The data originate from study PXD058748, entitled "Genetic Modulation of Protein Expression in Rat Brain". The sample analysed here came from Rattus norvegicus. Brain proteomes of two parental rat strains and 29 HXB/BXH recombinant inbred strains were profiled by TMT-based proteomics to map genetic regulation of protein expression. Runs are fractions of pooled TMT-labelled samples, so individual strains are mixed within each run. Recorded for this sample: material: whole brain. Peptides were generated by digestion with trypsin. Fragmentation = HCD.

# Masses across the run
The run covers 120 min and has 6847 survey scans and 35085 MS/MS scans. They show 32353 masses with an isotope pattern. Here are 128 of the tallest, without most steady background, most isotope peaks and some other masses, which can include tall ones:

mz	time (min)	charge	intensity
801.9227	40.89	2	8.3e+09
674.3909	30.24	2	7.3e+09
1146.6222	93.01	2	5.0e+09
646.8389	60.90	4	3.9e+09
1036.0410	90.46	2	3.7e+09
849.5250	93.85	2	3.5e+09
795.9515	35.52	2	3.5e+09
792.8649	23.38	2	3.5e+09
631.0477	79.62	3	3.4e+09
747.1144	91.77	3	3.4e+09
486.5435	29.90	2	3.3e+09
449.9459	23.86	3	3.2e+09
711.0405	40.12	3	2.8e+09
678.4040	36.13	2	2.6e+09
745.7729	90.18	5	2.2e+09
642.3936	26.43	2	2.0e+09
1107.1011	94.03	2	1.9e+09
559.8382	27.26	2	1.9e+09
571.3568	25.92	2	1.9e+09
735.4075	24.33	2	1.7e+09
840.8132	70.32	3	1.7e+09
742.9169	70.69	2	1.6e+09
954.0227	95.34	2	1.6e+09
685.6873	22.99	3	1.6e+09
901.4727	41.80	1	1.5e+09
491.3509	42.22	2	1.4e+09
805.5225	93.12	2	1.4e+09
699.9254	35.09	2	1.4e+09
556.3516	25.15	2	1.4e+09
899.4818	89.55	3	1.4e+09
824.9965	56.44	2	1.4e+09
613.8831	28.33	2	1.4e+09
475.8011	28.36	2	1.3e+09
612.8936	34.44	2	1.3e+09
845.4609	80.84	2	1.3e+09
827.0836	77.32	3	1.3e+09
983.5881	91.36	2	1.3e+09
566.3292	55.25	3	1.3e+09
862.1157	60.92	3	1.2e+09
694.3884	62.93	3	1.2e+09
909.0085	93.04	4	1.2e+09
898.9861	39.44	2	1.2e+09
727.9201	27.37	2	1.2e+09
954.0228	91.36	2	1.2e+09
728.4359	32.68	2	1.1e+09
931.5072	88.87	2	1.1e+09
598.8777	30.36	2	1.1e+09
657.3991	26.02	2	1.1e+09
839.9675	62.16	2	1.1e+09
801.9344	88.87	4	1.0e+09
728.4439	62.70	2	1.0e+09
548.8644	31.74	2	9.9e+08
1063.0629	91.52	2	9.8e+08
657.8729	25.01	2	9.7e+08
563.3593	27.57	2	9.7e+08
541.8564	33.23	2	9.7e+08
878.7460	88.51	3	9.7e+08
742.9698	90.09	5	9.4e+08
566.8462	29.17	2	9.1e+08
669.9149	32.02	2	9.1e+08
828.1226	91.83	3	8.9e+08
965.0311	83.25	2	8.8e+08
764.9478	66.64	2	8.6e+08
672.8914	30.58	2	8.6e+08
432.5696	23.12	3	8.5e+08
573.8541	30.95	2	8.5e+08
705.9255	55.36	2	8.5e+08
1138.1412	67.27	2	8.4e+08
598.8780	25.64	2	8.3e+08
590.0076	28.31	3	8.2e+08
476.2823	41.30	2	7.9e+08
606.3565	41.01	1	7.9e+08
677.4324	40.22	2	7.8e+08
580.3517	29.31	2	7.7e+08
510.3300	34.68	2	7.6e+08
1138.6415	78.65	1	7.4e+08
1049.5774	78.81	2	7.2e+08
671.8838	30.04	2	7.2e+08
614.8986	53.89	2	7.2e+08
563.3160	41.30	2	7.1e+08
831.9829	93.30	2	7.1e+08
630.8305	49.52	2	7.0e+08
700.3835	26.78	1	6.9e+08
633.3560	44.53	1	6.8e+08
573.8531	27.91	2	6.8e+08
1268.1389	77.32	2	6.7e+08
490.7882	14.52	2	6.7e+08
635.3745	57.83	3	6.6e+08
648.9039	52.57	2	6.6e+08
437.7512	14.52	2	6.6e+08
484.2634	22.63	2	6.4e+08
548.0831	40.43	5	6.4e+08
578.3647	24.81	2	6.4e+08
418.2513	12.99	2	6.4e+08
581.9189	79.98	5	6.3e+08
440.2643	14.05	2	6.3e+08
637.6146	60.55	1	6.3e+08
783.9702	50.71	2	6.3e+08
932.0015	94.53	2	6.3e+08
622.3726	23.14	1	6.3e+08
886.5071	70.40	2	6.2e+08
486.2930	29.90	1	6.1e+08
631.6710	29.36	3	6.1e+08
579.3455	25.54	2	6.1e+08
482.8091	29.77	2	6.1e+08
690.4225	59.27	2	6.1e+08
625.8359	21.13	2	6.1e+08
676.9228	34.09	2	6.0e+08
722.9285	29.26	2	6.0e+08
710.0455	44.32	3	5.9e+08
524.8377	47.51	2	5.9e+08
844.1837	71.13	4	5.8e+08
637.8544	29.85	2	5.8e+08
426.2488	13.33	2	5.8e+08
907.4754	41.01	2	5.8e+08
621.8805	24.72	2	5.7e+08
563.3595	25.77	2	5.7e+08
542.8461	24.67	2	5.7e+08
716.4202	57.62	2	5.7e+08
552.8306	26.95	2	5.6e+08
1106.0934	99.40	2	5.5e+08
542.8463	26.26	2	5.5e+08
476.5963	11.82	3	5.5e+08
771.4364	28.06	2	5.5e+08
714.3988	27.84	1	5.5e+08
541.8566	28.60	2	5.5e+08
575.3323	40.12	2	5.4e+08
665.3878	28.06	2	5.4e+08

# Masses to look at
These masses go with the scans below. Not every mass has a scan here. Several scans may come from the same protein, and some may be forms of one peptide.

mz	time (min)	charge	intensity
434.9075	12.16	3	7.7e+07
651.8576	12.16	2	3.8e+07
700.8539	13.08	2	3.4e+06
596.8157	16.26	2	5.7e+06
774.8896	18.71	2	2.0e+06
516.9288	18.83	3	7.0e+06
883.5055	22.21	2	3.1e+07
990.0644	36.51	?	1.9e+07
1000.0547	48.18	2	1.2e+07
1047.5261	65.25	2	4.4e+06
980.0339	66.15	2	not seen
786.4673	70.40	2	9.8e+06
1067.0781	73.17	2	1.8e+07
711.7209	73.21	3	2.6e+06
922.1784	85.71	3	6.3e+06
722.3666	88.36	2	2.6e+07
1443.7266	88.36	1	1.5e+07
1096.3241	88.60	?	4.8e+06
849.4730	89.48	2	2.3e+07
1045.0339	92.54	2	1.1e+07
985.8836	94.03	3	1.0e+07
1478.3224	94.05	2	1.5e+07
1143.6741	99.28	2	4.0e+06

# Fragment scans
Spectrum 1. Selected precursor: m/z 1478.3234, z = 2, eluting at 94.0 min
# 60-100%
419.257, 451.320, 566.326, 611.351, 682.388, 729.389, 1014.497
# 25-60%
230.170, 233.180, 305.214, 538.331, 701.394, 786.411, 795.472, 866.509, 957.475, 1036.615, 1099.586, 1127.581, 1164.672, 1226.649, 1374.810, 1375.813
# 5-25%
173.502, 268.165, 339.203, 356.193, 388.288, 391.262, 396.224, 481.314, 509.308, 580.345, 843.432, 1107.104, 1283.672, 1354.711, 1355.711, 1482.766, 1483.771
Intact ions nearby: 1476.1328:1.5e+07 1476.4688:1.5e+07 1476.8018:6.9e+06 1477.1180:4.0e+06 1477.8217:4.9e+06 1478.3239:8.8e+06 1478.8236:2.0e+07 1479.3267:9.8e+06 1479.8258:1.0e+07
Peak labels: y3 at 682.39, y2 at 611.35, b1 at 419.26, y1 at 451.32, b7 at 1014.50, b2 at 566.33, b3 at 729.39, b8 at 1127.58, y4 at 795.47, y5 at 866.51, y11 M+1 at 1375.81, y11 at 1374.81, a2 at 538.33, b6 at 957.48, whole tag at 305.21, b9 at 1226.65, a8 at 1099.59, a3 at 701.39, b4 at 786.41, y9 at 1164.67, y7 at 1036.62, b12 M+1 at 1483.77, b5 at 843.43, internal PLGAGI at 509.31, b12 at 1482.77, b10 at 1283.67, b11 M+1 at 1355.71, internal PLG at 268.17, b11 at 1354.71, internal PLGA at 339.20, a1 at 391.26, internal AQVP at 396.22, internal VGAQ at 356.19
What it could be:
#1 (+304.21)-NFYGGNGIVGAQVPLGAGIALAC(+57.02)K(+304.21) (almost certain, 99%)
From: Pyruvate dehydrogenase E1 component subunit alpha, somatic form, mitochondrial (Pdha1, P26284)

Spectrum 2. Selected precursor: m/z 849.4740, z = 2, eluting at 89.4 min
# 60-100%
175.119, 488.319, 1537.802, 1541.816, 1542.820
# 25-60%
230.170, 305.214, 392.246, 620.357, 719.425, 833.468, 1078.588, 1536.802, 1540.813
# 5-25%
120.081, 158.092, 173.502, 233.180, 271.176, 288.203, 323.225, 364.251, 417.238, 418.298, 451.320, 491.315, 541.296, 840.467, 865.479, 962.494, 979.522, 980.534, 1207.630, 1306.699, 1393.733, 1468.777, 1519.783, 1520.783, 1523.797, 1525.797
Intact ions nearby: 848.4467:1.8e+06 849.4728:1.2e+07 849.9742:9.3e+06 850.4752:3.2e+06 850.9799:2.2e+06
Peak labels: y1 at 175.12, y4 at 488.32, b3 at 620.36, b1 at 392.25, b5 at 833.47, y9 at 1078.59, b4 at 719.43, whole tag at 305.21, y2-NH3 at 271.18, imm F at 120.08, b6 at 980.53, b2 at 491.32, y10 at 1207.63, y11 at 1306.70, y8 at 979.52, y7 at 865.48, precursor-H2O(2+) at 840.47, y1-NH3 at 158.09, y2 at 288.20, y8-NH3 at 962.49, a1 at 364.25
What it could be:
#1 (+304.21)-SVEVNFTESLLR (almost certain, 99%)
From: Programmed cell death protein 10 (Pdcd10, Q6NX65)

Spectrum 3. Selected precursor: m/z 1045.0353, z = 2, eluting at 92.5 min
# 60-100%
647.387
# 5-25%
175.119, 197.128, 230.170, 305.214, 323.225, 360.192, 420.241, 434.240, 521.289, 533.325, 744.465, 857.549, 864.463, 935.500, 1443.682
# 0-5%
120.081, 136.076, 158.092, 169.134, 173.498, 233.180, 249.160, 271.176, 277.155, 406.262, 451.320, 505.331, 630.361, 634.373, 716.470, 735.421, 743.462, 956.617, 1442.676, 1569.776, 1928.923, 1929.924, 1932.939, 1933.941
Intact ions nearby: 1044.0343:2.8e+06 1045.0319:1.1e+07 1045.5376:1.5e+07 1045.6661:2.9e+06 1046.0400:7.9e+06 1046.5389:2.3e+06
Peak labels: y5 at 647.39, b2 at 521.29, y1 at 175.12, internal PVY at 360.19, b5 at 864.46, whole tag at 305.21, y3-NH3 at 434.24, internal PV at 197.13, b6 at 935.50, b1 at 406.26, internal PV-CO at 169.13, b3 at 634.37, b4 at 735.42, y5-NH3 at 630.36, imm Y at 136.08, y2-NH3 at 271.18, b10 at 1442.68, internal YL-CO at 249.16, imm F at 120.08, internal YL at 277.16, y1-NH3 at 158.09
What it could be:
#1 (+304.21)-TDLTEAFNMDPVYLR (almost certain, 99%)
From: Aromatic-L-amino-acid decarboxylase (Ddc, P14173)

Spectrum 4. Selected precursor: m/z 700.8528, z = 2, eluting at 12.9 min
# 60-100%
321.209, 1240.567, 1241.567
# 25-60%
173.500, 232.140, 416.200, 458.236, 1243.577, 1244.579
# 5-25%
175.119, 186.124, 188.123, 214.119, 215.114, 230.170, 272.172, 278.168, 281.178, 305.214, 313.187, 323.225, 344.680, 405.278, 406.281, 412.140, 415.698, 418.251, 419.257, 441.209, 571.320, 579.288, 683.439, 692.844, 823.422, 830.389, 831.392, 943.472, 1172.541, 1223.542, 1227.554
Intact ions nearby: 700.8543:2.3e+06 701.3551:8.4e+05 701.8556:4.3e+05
Peak labels: y2 at 232.14, y4 at 458.24, y1 at 175.12, b4(2+) at 415.70, b4 at 830.39, b1 at 419.26, y4-NH3 at 441.21, y5 at 571.32, b2 at 579.29, whole tag at 305.21, internal C(+57.02)HN at 412.14, b5 at 943.47, y2-NH3 at 215.11
What it could be:
#1 (+304.21)-NC(+57.02)HNLPEGR (almost certain, 99%)
From: Scrapie-responsive protein 1 (Scrg1, Q9Z0K6)

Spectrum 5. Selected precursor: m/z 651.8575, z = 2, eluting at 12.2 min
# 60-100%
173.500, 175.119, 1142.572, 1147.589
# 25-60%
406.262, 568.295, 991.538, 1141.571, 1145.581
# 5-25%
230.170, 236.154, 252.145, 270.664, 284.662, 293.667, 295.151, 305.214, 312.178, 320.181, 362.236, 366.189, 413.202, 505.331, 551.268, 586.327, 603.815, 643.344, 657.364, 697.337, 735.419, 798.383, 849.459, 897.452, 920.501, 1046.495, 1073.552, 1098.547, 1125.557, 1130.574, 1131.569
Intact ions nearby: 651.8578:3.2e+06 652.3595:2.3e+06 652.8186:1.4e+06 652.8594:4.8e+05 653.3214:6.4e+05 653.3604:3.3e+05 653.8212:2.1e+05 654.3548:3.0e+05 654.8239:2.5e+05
Peak labels: y1 at 175.12, y6 at 568.30, b1 at 406.26, b8 at 991.54, b7 at 920.50, y9 at 897.45, whole tag at 305.21, precursor-NH3(2+) at 643.34, b2 at 505.33, y8 at 798.38, y2-NH3 at 295.15, b4 at 735.42, y2 at 312.18, y7 at 697.34, y6-NH3 at 551.27, y3-NH3 at 366.19, b6 at 849.46
What it could be:
#1 (+304.21)-TVTEGGAAHR (almost certain, 99%)
From: Neurabin-2 (Ppp1r9b, O35274)

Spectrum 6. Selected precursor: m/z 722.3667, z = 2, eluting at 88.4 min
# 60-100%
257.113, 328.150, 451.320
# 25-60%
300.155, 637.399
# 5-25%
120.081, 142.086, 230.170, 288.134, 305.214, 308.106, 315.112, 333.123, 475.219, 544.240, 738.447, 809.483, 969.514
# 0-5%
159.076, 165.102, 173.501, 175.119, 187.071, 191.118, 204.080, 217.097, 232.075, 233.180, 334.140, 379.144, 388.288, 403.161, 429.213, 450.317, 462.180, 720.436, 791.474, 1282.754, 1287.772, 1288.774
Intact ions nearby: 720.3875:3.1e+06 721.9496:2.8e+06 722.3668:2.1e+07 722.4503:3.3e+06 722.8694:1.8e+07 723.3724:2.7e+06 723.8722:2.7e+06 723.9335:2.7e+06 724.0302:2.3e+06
Peak labels: b3 at 328.15, b2 at 257.11, y1 at 451.32, y2 at 637.40, a3 at 300.16, y3 at 738.45, b4 at 475.22, b1 at 142.09, y4 at 809.48, imm F at 120.08, internal C(+57.02)AT-H2O at 315.11, internal TW at 288.13, y5 at 969.51, internal FC(+57.02) at 308.11, whole tag at 305.21, internal C(+57.02)AT at 333.12, internal C(+57.02)A at 232.08, internal DA-CO at 159.08, internal C(+57.02)A-CO at 204.08, y4-H2O at 791.47, internal DA at 187.07, internal DAF at 334.14, internal AFC(+57.02) at 379.14, y3-H2O at 720.44
What it could be:
#1 (+42.01)-VDAFC(+57.02)ATWK(+304.21) (almost certain, 99%)
From: Fatty acid-binding protein, brain (Fabp7, P55051)

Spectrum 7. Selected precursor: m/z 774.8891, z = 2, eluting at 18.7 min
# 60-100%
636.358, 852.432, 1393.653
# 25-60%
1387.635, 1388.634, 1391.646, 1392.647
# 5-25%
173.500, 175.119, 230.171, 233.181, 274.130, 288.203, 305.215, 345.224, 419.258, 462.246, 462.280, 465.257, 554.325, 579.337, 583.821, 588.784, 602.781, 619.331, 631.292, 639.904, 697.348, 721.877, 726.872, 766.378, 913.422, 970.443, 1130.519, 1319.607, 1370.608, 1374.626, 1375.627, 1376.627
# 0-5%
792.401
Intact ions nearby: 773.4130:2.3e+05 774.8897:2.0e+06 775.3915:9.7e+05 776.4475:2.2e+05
Peak labels: y8 at 852.43, y6 at 636.36, y1 at 175.12, b3 at 697.35, b1 at 419.26, precursor-NH3(2+) at 766.38, b6 at 970.44, y3 at 345.22, b9(2+) at 631.29, b5 at 913.42, y5 at 579.34, y10 at 1130.52, y6-NH3 at 619.33, b8(2+) at 602.78, whole tag at 305.22, y4-NH3 at 465.26, a2 at 554.33, y2 at 288.20
What it could be:
#1 (+304.21)-NYDSEGPHGLR (almost certain, 99%)
From: Gamma-glutamylaminecyclotransferase (Ggact, Q4KM86)

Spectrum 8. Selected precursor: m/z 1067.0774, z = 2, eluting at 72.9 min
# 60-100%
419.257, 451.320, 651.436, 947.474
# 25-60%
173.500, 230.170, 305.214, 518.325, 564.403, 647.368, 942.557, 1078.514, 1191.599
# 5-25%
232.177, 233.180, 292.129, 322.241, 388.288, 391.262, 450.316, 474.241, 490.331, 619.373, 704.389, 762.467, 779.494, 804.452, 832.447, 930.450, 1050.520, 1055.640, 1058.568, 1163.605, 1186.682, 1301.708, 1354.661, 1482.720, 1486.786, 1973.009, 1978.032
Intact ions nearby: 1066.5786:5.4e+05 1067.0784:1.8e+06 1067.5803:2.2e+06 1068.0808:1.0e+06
Peak labels: y1 at 451.32, b6 at 947.47, b1 at 419.26, y3 at 651.44, b7 at 1078.51, b3 at 647.37, b2 at 518.33, b8 at 1191.60, y5 at 942.56, y2 at 564.40, whole tag at 305.21, y4 at 779.49, a2 at 490.33, b9 at 1354.66, b5 at 832.45, y4-NH3 at 762.47, b10 at 1482.72, y7 at 1186.68, b4 at 704.39, a1 at 391.26, y6 at 1055.64, a3 at 619.37, precursor-NH3(2+) at 1058.57, a8 at 1163.61, y10 at 1486.79, a7 at 1050.52, b6-NH3 at 930.45, internal YQ at 292.13, y8 at 1301.71, a5 at 804.45
What it could be:
#1 (+304.21)-NVEGQDMLYQSLK(+304.21) (almost certain, 99%)
From: AP-2 complex subunit beta (Ap2b1, P62944)

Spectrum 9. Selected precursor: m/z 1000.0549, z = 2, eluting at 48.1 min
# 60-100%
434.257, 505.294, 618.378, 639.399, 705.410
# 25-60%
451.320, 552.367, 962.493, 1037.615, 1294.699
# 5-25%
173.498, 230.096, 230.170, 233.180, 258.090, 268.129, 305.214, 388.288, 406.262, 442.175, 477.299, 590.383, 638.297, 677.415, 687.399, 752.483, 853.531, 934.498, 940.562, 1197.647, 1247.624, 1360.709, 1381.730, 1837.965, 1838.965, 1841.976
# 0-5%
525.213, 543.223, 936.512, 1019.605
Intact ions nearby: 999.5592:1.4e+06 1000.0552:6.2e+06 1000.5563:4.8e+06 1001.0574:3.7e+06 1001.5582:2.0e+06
Peak labels: b4 at 705.41, b2 at 505.29, b3 at 618.38, b1 at 434.26, y3 at 639.40, y7 at 1037.62, y1 at 451.32, y9 at 1294.70, y2 at 552.37, b6 at 962.49, internal PC(+57.02) at 258.09, y4 at 752.48, a3 at 590.38, b4-H2O at 687.40, whole tag at 305.21, y10 at 1381.73, y5 at 853.53, a4 at 677.42, a1 at 406.26, a6 at 934.50, a2 at 477.30, y8 at 1197.65, b10 at 1360.71, internal PC(+57.02)-CO at 230.10, internal SPC(+57.02)P at 442.18, b9 at 1247.62, y6 at 940.56, y7-H2O at 1019.61, internal PC(+57.02)PST at 543.22
What it could be:
#1 (+304.21)-EALSPC(+57.02)PSTISTK(+304.21) (almost certain, 99%)
From: Calmodulin-regulated spectrin-associated protein 2 (Camsap2, D4AEC2)

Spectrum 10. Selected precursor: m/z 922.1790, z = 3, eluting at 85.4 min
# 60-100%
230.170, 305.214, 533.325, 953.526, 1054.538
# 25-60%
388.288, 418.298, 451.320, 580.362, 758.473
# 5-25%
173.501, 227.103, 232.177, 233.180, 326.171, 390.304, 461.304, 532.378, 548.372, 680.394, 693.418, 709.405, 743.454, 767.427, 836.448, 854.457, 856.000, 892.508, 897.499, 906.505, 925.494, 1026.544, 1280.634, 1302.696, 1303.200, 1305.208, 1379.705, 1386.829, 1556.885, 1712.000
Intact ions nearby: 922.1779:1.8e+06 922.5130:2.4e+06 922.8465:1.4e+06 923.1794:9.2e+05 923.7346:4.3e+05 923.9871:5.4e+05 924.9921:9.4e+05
Peak labels: y5 at 953.53, whole tag at 305.21, b2 at 533.33, b7 at 1054.54, y1 at 451.32, b1 at 418.30, internal PEVK(+304.21) at 758.47, y2 at 580.36, b11(2+) at 906.51, y9(2+) at 856.00, b6 at 925.49, b5 at 854.46, b3 at 680.39, a1 at 390.30, y3 at 709.41, y6(2+) at 693.42, b4 at 767.43, internal EP at 227.10, b5-H2O at 836.45, a7 at 1026.54, b10 at 1379.71, b11-H2O(2+) at 897.50, internal VK(+304.21) at 532.38, b9 at 1280.63, internal PEV at 326.17
What it could be:
#1 (+304.21)-LDFSSAEPEVK(+304.21)PFEEK(+304.21) (almost certain, 99%)
From: Dedicator of cytokinesis 9 (Dock9, F1LSM8)

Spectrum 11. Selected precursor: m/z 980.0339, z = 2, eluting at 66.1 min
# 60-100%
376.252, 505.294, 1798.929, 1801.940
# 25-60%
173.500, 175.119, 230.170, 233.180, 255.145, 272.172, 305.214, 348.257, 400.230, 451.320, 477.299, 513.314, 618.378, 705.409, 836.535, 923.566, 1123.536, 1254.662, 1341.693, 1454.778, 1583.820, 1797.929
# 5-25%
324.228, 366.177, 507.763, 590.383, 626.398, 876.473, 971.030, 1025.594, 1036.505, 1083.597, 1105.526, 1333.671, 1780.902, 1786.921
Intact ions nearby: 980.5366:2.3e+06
Peak labels: b2 at 505.29, b1 at 376.25, y12 at 1341.69, y2 at 272.17, whole tag at 305.21, b3 at 618.38, y3 at 400.23, y2-NH3 at 255.15, y13 at 1454.78, y11 at 1254.66, y4 at 513.31, y7 at 836.54, a1 at 348.26, b8 at 1123.54, b4 at 705.41, y1 at 175.12, y14 at 1583.82, a2 at 477.30, y8 at 923.57, y5 at 626.40, y9 at 1083.60, internal PLL at 324.23, b6 at 876.47, b10 at 1333.67, precursor-H2O(2+) at 971.03, b8-H2O at 1105.53, a3 at 590.38, b7 at 1036.51
What it could be:
#1 (+304.21)-AELSGNC(+57.02)SPLLIQPR (almost certain, 99%)
From: Rho GTPase-activating protein 39 (Arhgap39, A6HSD4)

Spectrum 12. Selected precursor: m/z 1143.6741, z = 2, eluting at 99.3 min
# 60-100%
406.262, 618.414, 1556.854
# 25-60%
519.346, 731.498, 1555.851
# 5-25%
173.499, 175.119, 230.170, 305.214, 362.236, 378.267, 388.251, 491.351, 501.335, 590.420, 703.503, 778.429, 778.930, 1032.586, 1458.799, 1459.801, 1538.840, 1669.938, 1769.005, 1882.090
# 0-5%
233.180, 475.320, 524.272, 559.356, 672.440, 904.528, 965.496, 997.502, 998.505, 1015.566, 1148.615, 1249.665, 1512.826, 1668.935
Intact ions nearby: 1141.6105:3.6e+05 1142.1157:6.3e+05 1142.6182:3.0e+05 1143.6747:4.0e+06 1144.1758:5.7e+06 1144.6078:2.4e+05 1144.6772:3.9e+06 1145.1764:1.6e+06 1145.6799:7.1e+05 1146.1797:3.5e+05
Peak labels: b3 at 618.41, b1 at 406.26, b4 at 731.50, b2 at 519.35, y14 at 1555.85, y9 at 1032.59, a3 at 590.42, a2 at 491.35, b2-H2O at 501.34, y1 at 175.12, a4 at 703.50, whole tag at 305.21, a1 at 378.27, y14(2+) at 778.43, y13 at 1458.80, internal PPLTD at 524.27, y5 at 559.36, y8 at 904.53, y15 at 1668.94, y9-NH3 at 1015.57, y6 at 672.44
What it could be:
#1 (+304.21)-TIVLPPLTDQTMIGTLLR (almost certain, 99%)
From: Protein unc-13 homolog A (Unc13a, Q62768)

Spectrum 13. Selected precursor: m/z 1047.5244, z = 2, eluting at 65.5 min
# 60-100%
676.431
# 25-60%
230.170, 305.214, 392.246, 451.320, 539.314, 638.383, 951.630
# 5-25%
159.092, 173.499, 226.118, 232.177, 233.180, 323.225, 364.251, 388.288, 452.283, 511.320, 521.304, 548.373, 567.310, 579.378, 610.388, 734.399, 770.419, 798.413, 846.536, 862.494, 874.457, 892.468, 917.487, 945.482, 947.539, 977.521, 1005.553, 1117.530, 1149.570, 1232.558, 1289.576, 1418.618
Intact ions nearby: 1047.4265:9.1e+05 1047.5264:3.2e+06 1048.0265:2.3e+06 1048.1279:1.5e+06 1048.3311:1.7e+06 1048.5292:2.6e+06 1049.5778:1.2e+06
Peak labels: y3 at 676.43, y1 at 451.32, b2 at 539.31, b1 at 392.25, b3 at 638.38, whole tag at 305.21, b4 at 798.41, y5 at 862.49, b10 at 1418.62, b8 at 1232.56, a3 at 610.39, a2 at 511.32, y6 at 977.52, internal PQ at 226.12, b7 at 1117.53, b5 at 945.48, b9 at 1289.58, a1 at 364.25, a5 at 917.49, b2-H2O at 521.30, y8 at 1149.57, a4 at 770.42, y2 at 579.38
What it could be:
#1 (+304.21)-SFVC(+57.02)FGDDGEPQK(+304.21) (almost certain, 99%)
From: Calmodulin-regulated spectrin-associated protein 2 (Camsap2, D4AEC2)

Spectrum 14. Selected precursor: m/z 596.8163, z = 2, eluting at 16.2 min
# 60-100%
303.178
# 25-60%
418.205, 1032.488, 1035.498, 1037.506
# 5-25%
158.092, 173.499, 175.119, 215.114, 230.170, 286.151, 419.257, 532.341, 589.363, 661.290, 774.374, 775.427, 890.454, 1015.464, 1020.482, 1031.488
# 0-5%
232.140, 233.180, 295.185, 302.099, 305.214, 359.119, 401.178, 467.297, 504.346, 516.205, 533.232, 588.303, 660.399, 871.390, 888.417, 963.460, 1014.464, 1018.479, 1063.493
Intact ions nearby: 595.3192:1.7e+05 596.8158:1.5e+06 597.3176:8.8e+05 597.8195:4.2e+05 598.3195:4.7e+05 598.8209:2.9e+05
Peak labels: y3 at 303.18, y4 at 418.21, y1 at 175.12, b1 at 419.26, b6 at 890.45, y1-NH3 at 158.09, b3 at 589.36, y2-NH3 at 215.11, b5 at 775.43, y7 at 661.29, b2 at 532.34, y8 at 774.37, y3-NH3 at 286.15, y2 at 232.14, whole tag at 305.21, b4 at 660.40, y5 at 533.23, y4-NH3 at 401.18, a2 at 504.35, y5-NH3 at 516.21, precursor-NH3(2+) at 588.30, internal ADD at 302.10, internal GADD at 359.12
What it could be:
#1 (+304.21)-NLGADDAGR (almost certain, 99%)
From: Lethal(2) giant larvae protein homolog 1 (Llgl1, G3V6I1)

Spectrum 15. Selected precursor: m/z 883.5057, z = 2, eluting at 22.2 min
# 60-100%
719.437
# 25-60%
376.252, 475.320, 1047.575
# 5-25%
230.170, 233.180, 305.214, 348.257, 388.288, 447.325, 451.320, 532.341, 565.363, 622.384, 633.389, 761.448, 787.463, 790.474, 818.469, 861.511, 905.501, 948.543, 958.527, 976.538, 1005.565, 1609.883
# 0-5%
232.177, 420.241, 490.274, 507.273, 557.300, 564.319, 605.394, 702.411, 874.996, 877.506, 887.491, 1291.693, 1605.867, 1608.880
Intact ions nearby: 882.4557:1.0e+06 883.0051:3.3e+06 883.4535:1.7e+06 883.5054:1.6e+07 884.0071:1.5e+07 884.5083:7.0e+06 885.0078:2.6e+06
Peak labels: y4 at 719.44, b1 at 376.25, b2 at 475.32, b9 at 1047.58, b8 at 976.54, whole tag at 305.21, y1 at 451.32, y5 at 790.47, a1 at 348.26, b7 at 905.50, b4 at 633.39, b5 at 761.45, b3 at 532.34, y8 at 1005.57, y7 at 948.54, b8-H2O at 958.53, y2 at 565.36, b6 at 818.47, a2 at 447.33, y6 at 861.51, y3 at 622.38, b7-H2O at 887.49, a4 at 605.39, precursor-NH3(2+) at 875.00, a7 at 877.51, y11 at 1291.69, y4-NH3 at 702.41
What it could be:
#1 (+304.21)-AVGTQGSAAPGNK(+304.21) (almost certain, 99%)
From: Transmembrane protein 41B (Tmem41b, Q5FVN2)

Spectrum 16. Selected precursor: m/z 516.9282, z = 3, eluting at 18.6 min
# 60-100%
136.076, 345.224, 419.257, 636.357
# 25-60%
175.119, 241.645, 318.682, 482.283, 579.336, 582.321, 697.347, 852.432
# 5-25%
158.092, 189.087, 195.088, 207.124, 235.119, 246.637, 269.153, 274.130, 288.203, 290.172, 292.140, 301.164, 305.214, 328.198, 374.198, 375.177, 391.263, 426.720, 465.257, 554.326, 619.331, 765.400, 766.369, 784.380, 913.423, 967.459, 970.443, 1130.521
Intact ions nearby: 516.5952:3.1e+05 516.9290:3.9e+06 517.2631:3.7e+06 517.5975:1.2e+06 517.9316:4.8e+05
The same neutral mass as scan 7, at another charge and at about the same time. The peaks in common include that scan's b6, y1, y2, y3, y5, y6, y8 and y10.
Peak labels: b1 at 419.26, y3 at 345.22, y6 at 636.36, imm Y at 136.08, b3 at 697.35, y4(2+) at 241.65, y4 at 482.28, b2 at 582.32, y5 at 579.34, y1 at 175.12, y8 at 852.43, y6(2+) at 318.68, y5(2+) at 290.17, b4 at 784.38, y7 at 765.40, b4-H2O at 766.37, internal PH at 235.12, whole tag at 305.21, y7-H2O(2+) at 374.20, y9 at 967.46, a2 at 554.33, internal GPH at 292.14, b6 at 970.44, y4-NH3 at 465.26, y6-NH3 at 619.33, y10 at 1130.52, internal PH-CO at 207.12, a1 at 391.26, internal HG at 195.09, y1-NH3 at 158.09, y3-NH3 at 328.20, y8(2+) at 426.72, b5 at 913.42, y2 at 288.20
What it could be:
#1 (+304.21)-NYDSEGPHGLR (almost certain, 99%)
From: Gamma-glutamylaminecyclotransferase (Ggact, Q4KM86)

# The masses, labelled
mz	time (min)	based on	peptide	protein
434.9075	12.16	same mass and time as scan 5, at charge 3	(+304.21)-TVTEGGAAHR	Ppp1r9b
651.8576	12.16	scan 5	(+304.21)-TVTEGGAAHR	Ppp1r9b
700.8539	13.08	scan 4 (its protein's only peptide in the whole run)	(+304.21)-NC(+57.02)HNLPEGR	Scrg1 (rests on one peptide)
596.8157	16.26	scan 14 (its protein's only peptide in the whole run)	(+304.21)-NLGADDAGR	Llgl1 (rests on one peptide)
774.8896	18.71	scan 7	(+304.21)-NYDSEGPHGLR	Ggact
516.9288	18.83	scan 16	(+304.21)-NYDSEGPHGLR	Ggact
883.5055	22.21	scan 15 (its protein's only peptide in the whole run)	(+304.21)-AVGTQGSAAPGNK(+304.21)	Tmem41b (rests on one peptide)
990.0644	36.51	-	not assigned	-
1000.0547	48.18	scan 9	(+304.21)-EALSPC(+57.02)PSTISTK(+304.21)	Camsap2
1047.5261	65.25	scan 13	(+304.21)-SFVC(+57.02)FGDDGEPQK(+304.21)	Camsap2
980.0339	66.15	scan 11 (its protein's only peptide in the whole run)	(+304.21)-AELSGNC(+57.02)SPLLIQPR	Arhgap39 (rests on one peptide)
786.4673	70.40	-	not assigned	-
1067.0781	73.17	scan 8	(+304.21)-NVEGQDMLYQSLK(+304.21)	Ap2b1
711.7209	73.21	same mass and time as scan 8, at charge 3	(+304.21)-NVEGQDMLYQSLK(+304.21)	Ap2b1
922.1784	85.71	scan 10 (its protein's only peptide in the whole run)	(+304.21)-LDFSSAEPEVK(+304.21)PFEEK(+304.21)	Dock9 (rests on one peptide)
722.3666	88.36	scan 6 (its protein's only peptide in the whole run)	(+42.01)-VDAFC(+57.02)ATWK(+304.21)	Fabp7 (rests on one peptide)
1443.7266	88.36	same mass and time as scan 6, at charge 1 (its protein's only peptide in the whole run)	(+42.01)-VDAFC(+57.02)ATWK(+304.21)	Fabp7 (rests on one peptide)
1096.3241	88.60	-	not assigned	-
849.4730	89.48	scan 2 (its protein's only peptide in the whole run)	(+304.21)-SVEVNFTESLLR	Pdcd10 (rests on one peptide)
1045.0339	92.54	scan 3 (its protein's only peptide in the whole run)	(+304.21)-TDLTEAFNMDPVYLR	Ddc (rests on one peptide)
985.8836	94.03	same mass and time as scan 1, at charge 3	(+304.21)-NFYGGNGIVGAQVPLGAGIALAC(+57.02)K(+304.21)	Pdha1
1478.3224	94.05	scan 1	(+304.21)-NFYGGNGIVGAQVPLGAGIALAC(+57.02)K(+304.21)	Pdha1
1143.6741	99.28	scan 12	(+304.21)-TIVLPPLTDQTMIGTLLR	Unc13a

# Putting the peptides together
- Scans 9 and 13: 2 peptides of Calmodulin-regulated spectrin-associated protein 2 (Camsap2, D4AEC2). These scans cover residues 653-665 and 1011-1023 of its 1470 residues.